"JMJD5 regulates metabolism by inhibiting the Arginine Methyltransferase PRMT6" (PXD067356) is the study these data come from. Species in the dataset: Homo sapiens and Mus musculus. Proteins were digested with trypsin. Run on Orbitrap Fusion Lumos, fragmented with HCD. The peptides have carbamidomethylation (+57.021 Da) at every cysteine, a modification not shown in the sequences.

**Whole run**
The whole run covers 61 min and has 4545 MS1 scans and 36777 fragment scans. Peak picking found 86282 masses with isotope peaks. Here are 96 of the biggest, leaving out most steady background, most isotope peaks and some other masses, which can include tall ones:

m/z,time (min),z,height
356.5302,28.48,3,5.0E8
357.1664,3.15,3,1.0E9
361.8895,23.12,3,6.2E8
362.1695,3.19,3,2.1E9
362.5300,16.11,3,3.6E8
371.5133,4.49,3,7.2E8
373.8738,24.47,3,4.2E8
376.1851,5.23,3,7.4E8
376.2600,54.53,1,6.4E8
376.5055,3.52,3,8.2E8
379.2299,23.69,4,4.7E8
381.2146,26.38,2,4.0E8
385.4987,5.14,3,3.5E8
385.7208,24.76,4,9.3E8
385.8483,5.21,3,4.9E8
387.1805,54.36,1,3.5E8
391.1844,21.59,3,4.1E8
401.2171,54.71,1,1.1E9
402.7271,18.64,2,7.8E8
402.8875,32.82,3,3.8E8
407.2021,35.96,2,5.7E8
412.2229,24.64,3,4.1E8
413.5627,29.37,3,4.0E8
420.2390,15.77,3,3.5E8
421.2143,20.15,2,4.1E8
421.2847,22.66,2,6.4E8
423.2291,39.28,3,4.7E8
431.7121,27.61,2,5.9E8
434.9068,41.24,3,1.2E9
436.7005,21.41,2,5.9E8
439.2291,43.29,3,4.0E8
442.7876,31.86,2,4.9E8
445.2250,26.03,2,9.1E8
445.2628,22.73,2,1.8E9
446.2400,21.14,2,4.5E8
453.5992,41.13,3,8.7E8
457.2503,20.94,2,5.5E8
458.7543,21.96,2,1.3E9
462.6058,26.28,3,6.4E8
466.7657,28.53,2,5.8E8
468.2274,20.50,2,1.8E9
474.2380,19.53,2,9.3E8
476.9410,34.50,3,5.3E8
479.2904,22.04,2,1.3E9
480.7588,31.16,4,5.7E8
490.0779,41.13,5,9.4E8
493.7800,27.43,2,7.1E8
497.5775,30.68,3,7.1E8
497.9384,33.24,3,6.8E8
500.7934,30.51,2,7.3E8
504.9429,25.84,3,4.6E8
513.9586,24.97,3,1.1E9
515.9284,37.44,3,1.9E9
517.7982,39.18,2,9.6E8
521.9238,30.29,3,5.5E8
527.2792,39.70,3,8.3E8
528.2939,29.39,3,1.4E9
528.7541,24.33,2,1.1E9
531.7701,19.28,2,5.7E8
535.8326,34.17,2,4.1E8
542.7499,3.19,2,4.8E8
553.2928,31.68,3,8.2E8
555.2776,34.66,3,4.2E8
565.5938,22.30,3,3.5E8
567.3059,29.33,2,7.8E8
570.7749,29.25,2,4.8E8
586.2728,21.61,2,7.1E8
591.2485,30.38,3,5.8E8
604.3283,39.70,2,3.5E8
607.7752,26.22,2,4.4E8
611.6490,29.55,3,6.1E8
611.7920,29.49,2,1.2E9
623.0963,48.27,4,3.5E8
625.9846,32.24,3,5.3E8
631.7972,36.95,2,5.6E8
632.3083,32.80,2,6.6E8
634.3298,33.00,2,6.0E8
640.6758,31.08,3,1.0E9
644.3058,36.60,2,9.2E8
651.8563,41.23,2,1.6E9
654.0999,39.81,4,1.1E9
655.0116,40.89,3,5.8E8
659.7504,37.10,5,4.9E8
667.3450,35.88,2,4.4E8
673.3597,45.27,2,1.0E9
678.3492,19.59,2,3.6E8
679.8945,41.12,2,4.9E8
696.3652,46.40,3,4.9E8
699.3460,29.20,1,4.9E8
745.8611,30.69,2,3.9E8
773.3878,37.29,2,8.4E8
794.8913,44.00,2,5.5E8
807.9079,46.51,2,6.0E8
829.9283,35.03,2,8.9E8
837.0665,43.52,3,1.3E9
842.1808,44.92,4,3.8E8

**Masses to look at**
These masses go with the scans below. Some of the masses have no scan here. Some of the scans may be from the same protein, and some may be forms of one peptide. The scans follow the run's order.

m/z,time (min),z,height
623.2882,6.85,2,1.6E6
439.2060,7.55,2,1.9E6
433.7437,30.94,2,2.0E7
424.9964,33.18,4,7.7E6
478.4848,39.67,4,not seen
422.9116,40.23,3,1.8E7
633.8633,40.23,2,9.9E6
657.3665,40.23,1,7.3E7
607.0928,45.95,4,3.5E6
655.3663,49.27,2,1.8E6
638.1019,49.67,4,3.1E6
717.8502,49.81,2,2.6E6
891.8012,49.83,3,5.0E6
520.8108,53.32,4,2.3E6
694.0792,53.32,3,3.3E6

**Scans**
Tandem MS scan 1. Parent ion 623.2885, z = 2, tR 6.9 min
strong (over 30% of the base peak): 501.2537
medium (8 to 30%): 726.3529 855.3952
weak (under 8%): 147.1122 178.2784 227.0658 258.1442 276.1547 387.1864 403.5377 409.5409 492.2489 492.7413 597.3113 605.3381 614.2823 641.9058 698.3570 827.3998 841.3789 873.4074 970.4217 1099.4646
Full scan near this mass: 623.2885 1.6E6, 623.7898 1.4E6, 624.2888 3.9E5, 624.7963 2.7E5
Peak assignments: y1 +K 147.11; y2 +E 276.15; y8++ 501.25; b7 841.38; b8 +E 970.42; b9 +E 1099.46; y2-H2O 258.14; y3-H2O 387.19; y8-H2O++ 492.25; y8-NH3++ 492.74; b2-H2O 227.07; p-H2O++ 614.28; int. PRQSQ 597.31; int. PRQSQE 726.35
Candidate: [Acetyl]-SDPRQSQEEK
Est. probability: 90%
Source protein: Signal-induced proliferation-associated 1-like protein 2 (SIPA1L2, Q9P2F8)

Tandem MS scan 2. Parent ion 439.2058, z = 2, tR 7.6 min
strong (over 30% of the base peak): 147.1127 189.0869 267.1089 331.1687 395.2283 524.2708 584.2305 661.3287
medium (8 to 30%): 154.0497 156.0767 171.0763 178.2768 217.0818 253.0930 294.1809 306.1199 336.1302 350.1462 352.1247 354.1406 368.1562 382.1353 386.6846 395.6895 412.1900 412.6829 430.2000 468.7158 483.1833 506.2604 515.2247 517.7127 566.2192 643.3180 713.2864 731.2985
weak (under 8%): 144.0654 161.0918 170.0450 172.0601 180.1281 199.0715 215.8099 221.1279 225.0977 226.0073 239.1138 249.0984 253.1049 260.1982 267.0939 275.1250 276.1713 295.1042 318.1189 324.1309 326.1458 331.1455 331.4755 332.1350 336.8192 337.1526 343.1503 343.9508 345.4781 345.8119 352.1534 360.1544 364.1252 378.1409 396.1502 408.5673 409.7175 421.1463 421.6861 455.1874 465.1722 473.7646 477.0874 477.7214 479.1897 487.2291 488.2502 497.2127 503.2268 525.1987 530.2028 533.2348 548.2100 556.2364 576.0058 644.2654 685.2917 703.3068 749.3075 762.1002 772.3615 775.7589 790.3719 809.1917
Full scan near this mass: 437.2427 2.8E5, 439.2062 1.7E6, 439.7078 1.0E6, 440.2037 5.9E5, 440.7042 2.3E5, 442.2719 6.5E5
Peak assignments: y1 +K 147.11; y2 +F 294.18; y3 +T 395.23; y4 +E 524.27; y5 +H 661.33; y5++ 331.17; y6 +E 790.37; y6++ 395.69; b2 +SE 217.08; b3 +H 354.14; b4 +E 483.18; b5 +T 584.23; b6 +F 731.30; y2-H2O 276.17; y4-H2O 506.26; y5-H2O 643.32; y6-H2O 772.36; y6-H2O++ 386.68; b2-H2O 199.07; b3-H2O 336.13; b4-H2O 465.17; b5-H2O 566.22; b6-H2O 713.29; a2 189.09; a3 326.15; a4 455.19; a5 556.24; a6 703.31; p-H2O++ 430.20; int. EH-CO 239.11; int. EH-H2O 249.10; int. EH 267.11; int. HET-H2O 350.15; int. HET 368.16; int. EHE-H2O 378.14; int. EHE 396.15; int. HETF 515.22
Candidate: SEHETFK
Est. probability: 99%
Source protein: Signal-induced proliferation-associated 1-like protein 2 (SIPA1L2, Q9P2F8)

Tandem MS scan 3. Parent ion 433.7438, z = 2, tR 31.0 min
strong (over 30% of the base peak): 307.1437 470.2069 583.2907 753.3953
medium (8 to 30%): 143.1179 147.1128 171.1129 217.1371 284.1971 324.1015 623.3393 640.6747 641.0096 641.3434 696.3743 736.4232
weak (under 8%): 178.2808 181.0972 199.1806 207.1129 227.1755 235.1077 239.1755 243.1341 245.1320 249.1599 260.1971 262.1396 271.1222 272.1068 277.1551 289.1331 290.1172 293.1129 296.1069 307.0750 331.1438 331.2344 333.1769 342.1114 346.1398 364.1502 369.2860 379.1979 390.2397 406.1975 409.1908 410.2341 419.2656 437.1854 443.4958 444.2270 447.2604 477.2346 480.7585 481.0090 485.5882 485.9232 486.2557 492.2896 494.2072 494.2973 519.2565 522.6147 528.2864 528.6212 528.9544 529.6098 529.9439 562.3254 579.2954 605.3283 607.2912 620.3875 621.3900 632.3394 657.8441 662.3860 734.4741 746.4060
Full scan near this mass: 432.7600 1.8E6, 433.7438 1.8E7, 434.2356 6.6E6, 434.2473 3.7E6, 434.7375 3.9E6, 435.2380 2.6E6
Peak assignments: y1 +K 147.11; y2 +C 307.14; y3 +Y 470.21; y4 +L 583.29; y5 +I 696.37; y6 +G 753.40; b2 +IG 171.11; b3 +I 284.20; y2-H2O 289.13; y2-NH3 290.12; a2 143.12; int. IL-CO 199.18; int. IL 227.18; int. LY-CO 249.16; int. LY 277.16; int. YC-CO 296.11; int. YC 324.10; int. ILY 390.24; int. LYC 437.19; int. GILY 447.26
Candidate: IGILYCK
Est. probability: 99%
Source protein: Signal-induced proliferation-associated 1-like protein 2 (SIPA1L2, Q9P2F8)
Apparently also in the isolation window: MLEYALK (2+), giving b2 245.13; y2 260.20; y3 331.23; y4 494.30; y5 623.34; y6 736.42

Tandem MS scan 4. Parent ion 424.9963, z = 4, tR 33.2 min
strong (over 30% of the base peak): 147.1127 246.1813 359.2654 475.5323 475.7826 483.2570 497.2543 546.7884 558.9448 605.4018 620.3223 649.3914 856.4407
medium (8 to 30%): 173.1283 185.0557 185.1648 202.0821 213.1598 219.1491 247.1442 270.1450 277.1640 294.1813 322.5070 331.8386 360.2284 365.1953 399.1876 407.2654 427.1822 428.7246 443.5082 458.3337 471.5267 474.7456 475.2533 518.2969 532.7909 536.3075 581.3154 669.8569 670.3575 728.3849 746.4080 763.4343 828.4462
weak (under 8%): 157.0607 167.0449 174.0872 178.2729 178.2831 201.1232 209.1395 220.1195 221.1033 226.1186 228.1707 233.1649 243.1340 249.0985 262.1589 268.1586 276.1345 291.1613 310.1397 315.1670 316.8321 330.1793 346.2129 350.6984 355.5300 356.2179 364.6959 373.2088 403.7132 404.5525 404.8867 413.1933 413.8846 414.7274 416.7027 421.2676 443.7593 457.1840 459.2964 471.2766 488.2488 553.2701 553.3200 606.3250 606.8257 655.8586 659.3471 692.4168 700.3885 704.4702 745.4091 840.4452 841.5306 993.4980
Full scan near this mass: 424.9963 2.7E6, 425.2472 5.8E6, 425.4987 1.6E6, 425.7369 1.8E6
Peak assignments: y1 +K 147.11; y2 +V 246.18; y3 +I 359.27; y4 +V 458.33; y5 +F 605.40; y6 +V 704.47; y7 +H 841.53; y7++ 421.27; b2 +SI 201.12; b5 +RSH 581.32; b5++ 291.16; b6 +F 728.38; b6++ 364.70; b7 +Q 856.44; b7++ 428.72; b8 +H 993.50; b8++ 497.25; b8+++ 331.84; b9++ +V 546.79; b10++ +F 620.32; b10+++ 413.88; b11++ +V 669.86; y2-H2O 228.17; b8-H2O++ 488.25; a2 173.13; a5 553.32; a6 700.39; a7 828.45; int. VI-CO 185.16; int. VI 213.16; int. VF-CO 219.15; int. VF 247.14; int. FQ 276.13; int. VFV 346.21; int. FVI 360.23; int. QHV 365.20; int. HFQ 413.19; int. VFVI 459.30; b11++ iso1 670.36
Candidate: SIRSHFQHVFVIVK
Est. probability: 99%
Source protein: Signal-induced proliferation-associated 1-like protein 2 (SIPA1L2, Q9P2F8)
Apparently also in the isolation window: SNLELFK (2+), giving b2 202.08; y2 294.18; b3 315.17; y3 407.27; y4 536.31; y5 649.39; y6 763.43

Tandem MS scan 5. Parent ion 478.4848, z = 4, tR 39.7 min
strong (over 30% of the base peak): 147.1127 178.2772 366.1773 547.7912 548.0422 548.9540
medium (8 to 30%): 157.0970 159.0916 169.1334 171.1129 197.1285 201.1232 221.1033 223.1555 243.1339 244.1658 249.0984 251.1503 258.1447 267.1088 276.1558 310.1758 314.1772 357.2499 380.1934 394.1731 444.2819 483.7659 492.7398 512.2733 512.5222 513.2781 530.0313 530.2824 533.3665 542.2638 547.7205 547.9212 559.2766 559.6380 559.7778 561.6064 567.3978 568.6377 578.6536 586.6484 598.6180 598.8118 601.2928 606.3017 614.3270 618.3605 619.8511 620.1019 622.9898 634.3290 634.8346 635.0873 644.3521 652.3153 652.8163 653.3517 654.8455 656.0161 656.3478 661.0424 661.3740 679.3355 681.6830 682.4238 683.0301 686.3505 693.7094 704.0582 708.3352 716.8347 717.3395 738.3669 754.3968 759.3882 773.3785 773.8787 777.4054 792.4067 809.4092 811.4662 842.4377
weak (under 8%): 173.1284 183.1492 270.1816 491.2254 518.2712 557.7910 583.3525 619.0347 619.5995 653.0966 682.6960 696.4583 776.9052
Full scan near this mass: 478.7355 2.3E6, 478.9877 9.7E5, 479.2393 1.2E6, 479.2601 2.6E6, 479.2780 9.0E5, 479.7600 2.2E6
Peak assignments: y1 +K 147.11; y2 +E 276.16; y8++ 559.28; y9++ +W 652.32; y10++ +E 716.83; y11++ +I 773.38; y12+++ +H 561.61; b3 +VEH 366.18; b9++ 606.30; y2-H2O 258.14; a2 201.12; imm. W 159.09; y8++ iso1 559.78; y9++ iso1 652.82; y10++ iso1 717.34; y11++ iso1 773.88
Candidate: VEHIEWFRNYFNEK
Est. probability: 99%
Source protein: Small ribosomal subunit protein mS31 (MRPS31, Q92665)

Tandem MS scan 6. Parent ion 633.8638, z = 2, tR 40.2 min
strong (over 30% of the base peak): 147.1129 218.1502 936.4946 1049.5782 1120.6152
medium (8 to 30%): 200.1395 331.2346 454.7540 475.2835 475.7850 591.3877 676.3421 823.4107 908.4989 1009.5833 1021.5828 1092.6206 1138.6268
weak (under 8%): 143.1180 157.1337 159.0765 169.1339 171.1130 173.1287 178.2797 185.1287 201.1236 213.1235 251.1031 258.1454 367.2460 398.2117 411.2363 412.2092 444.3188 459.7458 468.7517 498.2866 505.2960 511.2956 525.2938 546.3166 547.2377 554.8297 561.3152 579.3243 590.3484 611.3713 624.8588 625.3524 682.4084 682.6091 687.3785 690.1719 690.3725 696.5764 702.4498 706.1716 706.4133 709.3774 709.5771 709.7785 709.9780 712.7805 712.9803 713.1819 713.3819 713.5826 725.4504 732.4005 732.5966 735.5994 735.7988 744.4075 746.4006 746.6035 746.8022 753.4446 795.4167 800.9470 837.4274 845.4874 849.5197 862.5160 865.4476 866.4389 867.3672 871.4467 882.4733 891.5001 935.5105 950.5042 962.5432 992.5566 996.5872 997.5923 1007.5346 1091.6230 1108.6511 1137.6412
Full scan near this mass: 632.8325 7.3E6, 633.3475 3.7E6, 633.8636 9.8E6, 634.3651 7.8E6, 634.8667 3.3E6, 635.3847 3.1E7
Peak assignments: y1 +K 147.11; y2 +A 218.15; y3 +L 331.23; y4 +L 444.32; y5 +F 591.39; y6 +D 706.41; y7 +R 862.52; y8 +F 1009.58; y8++ 505.30; y9 +V 1108.65; y9++ 554.83; y10++ +A 590.35; b2 +SA 159.08; b3 +V 258.15; b5 +FR 561.32; b6 +D 676.34; b7 +F 823.41; b7++ 412.21; b8 +L 936.49; b8++ 468.75; b9 +L 1049.58; b9++ 525.29; b10 +A 1120.62; y2-H2O 200.14; y2-NH3 201.12; y7-NH3 845.49; y8-NH3 992.56; y9-NH3 1091.62; y9-NH3++ 546.32; b8-H2O++ 459.75; a7 795.42; a8 908.50; a9 1021.58; a10 1092.62; p-H2O++ 624.86; p-NH3++ 625.35; int. AV-CO 143.12; int. LA-CO 157.13; int. AV 171.11; int. LA 185.13
Candidate: SAVFRDFLLAK
Est. probability: 99%
Source protein: Signal-induced proliferation-associated 1-like protein 2 (SIPA1L2, Q9P2F8)

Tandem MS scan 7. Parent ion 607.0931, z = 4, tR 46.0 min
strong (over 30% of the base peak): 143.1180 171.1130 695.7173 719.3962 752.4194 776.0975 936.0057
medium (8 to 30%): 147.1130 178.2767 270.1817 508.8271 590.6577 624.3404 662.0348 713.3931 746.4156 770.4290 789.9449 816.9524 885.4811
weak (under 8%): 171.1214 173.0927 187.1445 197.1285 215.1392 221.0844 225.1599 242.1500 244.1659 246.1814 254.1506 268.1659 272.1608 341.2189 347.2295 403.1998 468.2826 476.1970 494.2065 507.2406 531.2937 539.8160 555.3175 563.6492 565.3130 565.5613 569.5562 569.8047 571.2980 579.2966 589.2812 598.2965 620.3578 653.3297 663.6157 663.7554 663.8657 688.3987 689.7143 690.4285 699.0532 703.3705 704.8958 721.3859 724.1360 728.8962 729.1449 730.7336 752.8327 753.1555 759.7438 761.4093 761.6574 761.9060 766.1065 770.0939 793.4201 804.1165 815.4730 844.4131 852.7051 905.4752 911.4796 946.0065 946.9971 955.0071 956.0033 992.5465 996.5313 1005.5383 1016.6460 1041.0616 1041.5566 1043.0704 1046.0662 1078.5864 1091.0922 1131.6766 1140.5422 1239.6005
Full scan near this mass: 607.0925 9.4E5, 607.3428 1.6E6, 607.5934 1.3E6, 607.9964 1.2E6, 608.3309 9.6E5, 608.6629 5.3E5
Peak assignments: y1 +K 147.11; y2 +V 246.18; y3 +T 347.23; y9 1016.65; y9++ 508.83; y10 +D 1131.68; y12++ +MI 688.40; y14++ +EQ 816.95; y15++ +H 885.48; y15+++ 590.66; y16++ +T 936.01; y16+++ 624.34; y17++ +L 992.55; y17+++ 662.03; y18++ +T 1043.07; y18+++ 695.72; y19++ +A 1078.59; y19+++ 719.40; y21+++ +AV 776.10; b2 +VA 171.11; b3 +V 270.18; b4 +A 341.22; b14++ 761.91; y4-NH3++ 215.14; a2 143.12; int. AT 173.09; int. AVA 242.15; int. VAT-H2O 254.15; int. VAT 272.16
Candidate: VAVATLTHEQMIDLLRTSVTVK
Est. probability: 99%
Source protein: Signal-induced proliferation-associated 1-like protein 2 (SIPA1L2, Q9P2F8)

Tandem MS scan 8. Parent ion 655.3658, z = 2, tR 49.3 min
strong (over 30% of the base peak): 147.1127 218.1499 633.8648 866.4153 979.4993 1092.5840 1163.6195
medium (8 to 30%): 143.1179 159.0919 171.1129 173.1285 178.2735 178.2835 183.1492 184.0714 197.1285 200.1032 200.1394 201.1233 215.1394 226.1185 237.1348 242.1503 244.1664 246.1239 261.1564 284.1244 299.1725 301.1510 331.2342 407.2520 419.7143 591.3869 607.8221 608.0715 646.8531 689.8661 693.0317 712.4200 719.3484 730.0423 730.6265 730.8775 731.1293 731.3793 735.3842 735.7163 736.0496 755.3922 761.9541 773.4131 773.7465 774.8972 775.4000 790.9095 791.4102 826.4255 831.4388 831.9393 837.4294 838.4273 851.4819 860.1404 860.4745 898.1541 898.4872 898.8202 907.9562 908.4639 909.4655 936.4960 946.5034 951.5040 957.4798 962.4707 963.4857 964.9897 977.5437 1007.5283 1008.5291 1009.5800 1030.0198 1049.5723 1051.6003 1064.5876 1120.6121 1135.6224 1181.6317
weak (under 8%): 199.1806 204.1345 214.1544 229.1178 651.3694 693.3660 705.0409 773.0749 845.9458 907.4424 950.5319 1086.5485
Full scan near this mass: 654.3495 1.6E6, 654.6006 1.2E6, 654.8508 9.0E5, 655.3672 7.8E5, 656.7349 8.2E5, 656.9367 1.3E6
Peak assignments: y1 +K 147.11; y2 +A 218.15; y3 +L 331.23; y5 +FL 591.39; y8 +FRD 1009.58; b3 +[Carbamyl]-SAV 301.15; b6 +FRD 719.35; b7 +F 866.42; b8 +L 979.50; b9 +L 1092.58; b10 +A 1163.62; y2-H2O 200.14; y2-NH3 201.12; b2-H2O 184.07; b8-NH3 962.47; a8 951.50; a9 1064.59; a10 1135.62; p-NH3++ 646.85
Candidate: [Carbamyl]-SAVFRDFLLAK
Est. probability: 30%
Source protein: Signal-induced proliferation-associated 1-like protein 2 (SIPA1L2, Q9P2F8), if the peptide is right

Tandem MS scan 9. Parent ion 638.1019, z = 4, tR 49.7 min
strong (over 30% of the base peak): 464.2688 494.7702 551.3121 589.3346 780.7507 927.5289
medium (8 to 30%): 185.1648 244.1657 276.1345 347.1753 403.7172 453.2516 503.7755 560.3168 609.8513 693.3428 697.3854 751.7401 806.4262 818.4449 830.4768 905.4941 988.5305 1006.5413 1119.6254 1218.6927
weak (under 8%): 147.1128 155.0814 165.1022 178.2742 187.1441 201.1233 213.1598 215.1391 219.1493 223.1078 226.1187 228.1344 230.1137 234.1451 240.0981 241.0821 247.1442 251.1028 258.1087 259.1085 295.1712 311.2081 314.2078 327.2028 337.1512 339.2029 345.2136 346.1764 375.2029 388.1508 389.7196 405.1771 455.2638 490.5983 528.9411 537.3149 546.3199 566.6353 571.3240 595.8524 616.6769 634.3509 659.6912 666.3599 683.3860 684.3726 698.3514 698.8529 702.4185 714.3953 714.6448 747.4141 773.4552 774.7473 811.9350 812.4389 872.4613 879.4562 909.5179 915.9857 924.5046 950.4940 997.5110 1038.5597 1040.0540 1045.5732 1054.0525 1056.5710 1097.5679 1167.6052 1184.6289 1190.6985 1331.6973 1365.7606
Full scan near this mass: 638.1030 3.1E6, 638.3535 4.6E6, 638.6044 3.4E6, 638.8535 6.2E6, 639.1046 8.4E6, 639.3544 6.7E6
Peak assignments: y1 +K 147.11; y2 +P 244.17; y3 +T 345.21; y5 +PF 589.33; y5++ 295.17; y6 +L 702.42; y7 +A 773.46; y8 +G 830.48; y9 +P 927.53; y10 +E 1056.57; y11 +Q 1184.63; y12 +F 1331.70; y12++ 666.36; b4 464.27; b6 +ND 693.34; b6++ 347.18; b7 +I 806.43; b7++ 403.72; b8 +V 905.49; b8++ 453.25; b9 +T 1006.54; b9++ 503.78; b10 +I 1119.63; b10++ 560.32; b11 +V 1218.69; b11++ 609.85; b12 +F 1365.76; b12++ 683.39; b13++ +Q 747.41; b14++ +E 811.94; y3-H2O 327.20; y5-H2O 571.32; y9-H2O 909.52; y9-H2O++ 455.26; y10-H2O 1038.56; y11-NH3 1167.61; b9-H2O 988.53; b9-H2O++ 494.77; b10-H2O++ 551.31; b17-NH3++ 915.99; a11 1190.70; int. PG 155.08; int. IV-CO 185.16; int. TI-CO 187.14; int. VT 201.12; int. IV 213.16; int. TI 215.14; int. VF-CO 219.15; int. PGA 226.12; int. QE-CO 230.11; int. QE-H2O 240.10; int. VF 247.14; int. QE 258.11; int. FQ 276.13; int. IVT 314.21; int. PGAL 339.20; int. PFT 346.18; int. VFQ 375.20; int. FQE 405.18; b14++ iso1 812.44
Candidate: RHIGNDIVTIVFQEPGALPFTPK
Est. probability: 99%
Source protein: Signal-induced proliferation-associated 1-like protein 2 (SIPA1L2, Q9P2F8)

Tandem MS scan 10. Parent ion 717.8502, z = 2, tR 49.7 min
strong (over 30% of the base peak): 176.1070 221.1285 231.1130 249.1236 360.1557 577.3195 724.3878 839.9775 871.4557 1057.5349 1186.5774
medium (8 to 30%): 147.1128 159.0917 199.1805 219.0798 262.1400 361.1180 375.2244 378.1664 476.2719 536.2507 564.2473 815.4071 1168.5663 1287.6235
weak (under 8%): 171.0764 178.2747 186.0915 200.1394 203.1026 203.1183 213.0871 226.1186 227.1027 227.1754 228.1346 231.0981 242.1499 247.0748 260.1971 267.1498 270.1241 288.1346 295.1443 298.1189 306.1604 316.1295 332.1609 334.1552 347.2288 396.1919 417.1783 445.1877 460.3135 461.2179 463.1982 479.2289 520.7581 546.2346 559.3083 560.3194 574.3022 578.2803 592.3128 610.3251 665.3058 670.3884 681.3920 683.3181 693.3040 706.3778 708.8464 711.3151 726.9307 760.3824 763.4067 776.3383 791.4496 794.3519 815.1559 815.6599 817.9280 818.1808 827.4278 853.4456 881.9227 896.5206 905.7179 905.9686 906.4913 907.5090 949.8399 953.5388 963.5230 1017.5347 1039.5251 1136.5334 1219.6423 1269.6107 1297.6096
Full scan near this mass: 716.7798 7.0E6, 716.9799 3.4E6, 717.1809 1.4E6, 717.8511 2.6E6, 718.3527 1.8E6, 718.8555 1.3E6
Peak assignments: y1 +K 147.11; y2 +D 262.14; y3 +I 375.22; y4 +T 476.27; y5 +T 577.32; y6 +F 724.39; y7 +F 871.46; y8 +W 1057.53; y9 +E 1186.58; y10 +T 1287.62; b2 +FT 249.12; b3 +E 378.17; b4 +W 564.25; b5 +F 711.32; y5-H2O 559.31; y6-H2O 706.38; y7-H2O 853.45; y8-H2O 1039.53; y8-NH3++ 520.76; y9-H2O 1168.57; y10-H2O 1269.61; b2-H2O 231.11; b3-H2O 360.16; b4-H2O 546.23; b5-H2O 693.30; a2 221.13; a4 536.25; a5 683.32; p-H2O++ 708.85; int. TT 203.10; int. TE-H2O 213.09; int. TE 231.10; int. FF-CO 267.15; int. EW-CO 288.13; int. FF 295.14; int. EW-H2O 298.12; int. WF-CO 306.16; int. EW 316.13; int. WF 334.16; int. FFT 396.19; int. TEW 417.18; int. EWF-H2O 445.19; int. EWF 463.20; imm. W 159.09
Candidate: FTEWFFTTIDK
Est. probability: 99%
Source protein: Signal-induced proliferation-associated 1-like protein 2 (SIPA1L2, Q9P2F8)

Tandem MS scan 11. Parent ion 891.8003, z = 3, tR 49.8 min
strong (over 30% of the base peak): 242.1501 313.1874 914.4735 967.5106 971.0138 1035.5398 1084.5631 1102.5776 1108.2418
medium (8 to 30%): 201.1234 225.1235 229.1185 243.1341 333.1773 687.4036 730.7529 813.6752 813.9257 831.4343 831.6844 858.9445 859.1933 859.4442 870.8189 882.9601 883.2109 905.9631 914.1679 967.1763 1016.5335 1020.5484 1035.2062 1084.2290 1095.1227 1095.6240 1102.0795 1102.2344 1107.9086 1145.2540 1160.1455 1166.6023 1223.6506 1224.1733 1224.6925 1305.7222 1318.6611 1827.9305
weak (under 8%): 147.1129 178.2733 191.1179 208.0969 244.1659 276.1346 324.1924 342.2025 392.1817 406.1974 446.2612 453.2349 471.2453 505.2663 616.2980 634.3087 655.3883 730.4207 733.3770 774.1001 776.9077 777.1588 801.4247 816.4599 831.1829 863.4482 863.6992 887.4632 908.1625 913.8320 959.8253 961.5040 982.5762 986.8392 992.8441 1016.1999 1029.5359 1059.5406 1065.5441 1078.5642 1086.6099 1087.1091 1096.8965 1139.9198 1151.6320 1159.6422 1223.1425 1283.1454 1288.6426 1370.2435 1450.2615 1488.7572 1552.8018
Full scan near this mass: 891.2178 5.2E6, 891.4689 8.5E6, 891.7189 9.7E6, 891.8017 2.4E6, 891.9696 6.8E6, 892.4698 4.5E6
Peak assignments: y1 +K 147.11; y2 +P 244.17; y8 887.46; y11 +QCL 1288.64; y13 +SI 1488.76; y14++ +L 801.42; y16 +PE 1827.93; y16++ 914.47; y17++ +I 971.01; y18++ +V 1020.55; y19++ +Y 1102.08; y20++ +E 1166.60; y21++ +L 1223.14; b2 +EV 229.12; b3 +L 342.20; b4 +E 471.25; b5 +Y 634.31; b6 +V 733.38; y3-H2O 313.19; y16-NH3++ 905.96; b3-H2O 324.19; b4-H2O 453.23; b5-H2O 616.30; a2 201.12; int. EYV 392.18; int. LEY 406.20; int. VLEY 505.27; y19++ iso1 1102.58; y21++ iso1 1223.65
Candidate: EVLEYVIPELSIQCLRQASNSPK
Est. probability: 99%
Source protein: Signal-induced proliferation-associated 1-like protein 2 (SIPA1L2, Q9P2F8)

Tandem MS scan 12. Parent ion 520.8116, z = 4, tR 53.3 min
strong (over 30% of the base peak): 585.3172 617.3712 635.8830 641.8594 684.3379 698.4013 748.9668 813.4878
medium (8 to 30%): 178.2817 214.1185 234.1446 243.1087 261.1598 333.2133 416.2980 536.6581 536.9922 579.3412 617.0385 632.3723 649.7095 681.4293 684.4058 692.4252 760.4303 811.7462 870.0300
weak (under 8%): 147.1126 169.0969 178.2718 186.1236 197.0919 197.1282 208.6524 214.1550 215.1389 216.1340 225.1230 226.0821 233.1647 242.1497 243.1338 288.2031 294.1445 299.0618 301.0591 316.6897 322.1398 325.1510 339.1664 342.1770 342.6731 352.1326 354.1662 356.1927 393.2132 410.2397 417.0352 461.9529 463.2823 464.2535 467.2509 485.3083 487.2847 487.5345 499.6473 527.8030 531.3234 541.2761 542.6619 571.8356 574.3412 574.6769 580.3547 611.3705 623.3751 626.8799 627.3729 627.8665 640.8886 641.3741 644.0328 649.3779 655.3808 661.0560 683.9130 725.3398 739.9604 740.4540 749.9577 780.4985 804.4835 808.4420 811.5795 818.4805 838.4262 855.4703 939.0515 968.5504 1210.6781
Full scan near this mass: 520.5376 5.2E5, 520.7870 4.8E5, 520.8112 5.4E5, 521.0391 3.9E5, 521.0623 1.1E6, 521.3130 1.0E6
Peak assignments: y1 +K 147.11; y3 +LR 416.30; y3++ 208.65; y4 +D 531.32; y5 +T 632.37; y5++ 316.69; y6 +Q 760.43; y9++ +RQL 579.34; y10++ +L 635.88; y11++ +I 692.43; y11+++ 461.95; y12++ +L 748.97; y12+++ 499.65; y13++ +E 813.49; y13+++ 542.66; y14++ +L 870.03; y14+++ 580.35; y16+++ +NQ 661.06; b2 +VN 214.12; b3 +Q 342.18; y10-H2O++ 626.88; y10-NH3++ 627.37; y11-NH3++ 683.91; y12-H2O++ 739.96; y12-NH3++ 740.45; y13-H2O++ 804.48; b2-NH3 197.09; b3-NH3 325.15; a2 186.12; int. NQL 356.19
Candidate: VNQLELILRQLQTDLRK
Est. probability: 99%
Source protein: Signal-induced proliferation-associated 1-like protein 2 (SIPA1L2, Q9P2F8)

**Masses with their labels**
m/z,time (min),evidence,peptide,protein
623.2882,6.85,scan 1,[Acetyl]-SDPRQSQEEK,SIPA1L2
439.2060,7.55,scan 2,SEHETFK,SIPA1L2
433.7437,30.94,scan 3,IGILYCK,SIPA1L2
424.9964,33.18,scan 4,SIRSHFQHVFVIVK,SIPA1L2
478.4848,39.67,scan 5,VEHIEWFRNYFNEK,MRPS31
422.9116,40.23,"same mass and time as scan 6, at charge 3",SAVFRDFLLAK,SIPA1L2
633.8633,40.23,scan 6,SAVFRDFLLAK,SIPA1L2
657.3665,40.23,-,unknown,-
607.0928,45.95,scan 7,VAVATLTHEQMIDLLRTSVTVK,SIPA1L2
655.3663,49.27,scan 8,[Carbamyl]-SAVFRDFLLAK (only a guess),"SIPA1L2, if the peptide is right"
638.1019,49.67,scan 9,RHIGNDIVTIVFQEPGALPFTPK,SIPA1L2
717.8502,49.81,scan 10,FTEWFFTTIDK,SIPA1L2
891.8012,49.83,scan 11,EVLEYVIPELSIQCLRQASNSPK,SIPA1L2
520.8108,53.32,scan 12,VNQLELILRQLQTDLRK,SIPA1L2
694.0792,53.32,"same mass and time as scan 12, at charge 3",VNQLELILRQLQTDLRK,SIPA1L2

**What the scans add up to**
- Scans 1, 2, 3, 4, 6, 7, 9, 10, 11 and 12: 10 peptides of Signal-induced proliferation-associated 1-like protein 2 (SIPA1L2, Q9P2F8). These scans cover residues 2-11, 300-306, 568-590, 609-615, 700-736, 773-783, 997-1018, 1658-1674 and 1710-1720 of its 1722 residues. Scan 8 may belong here too.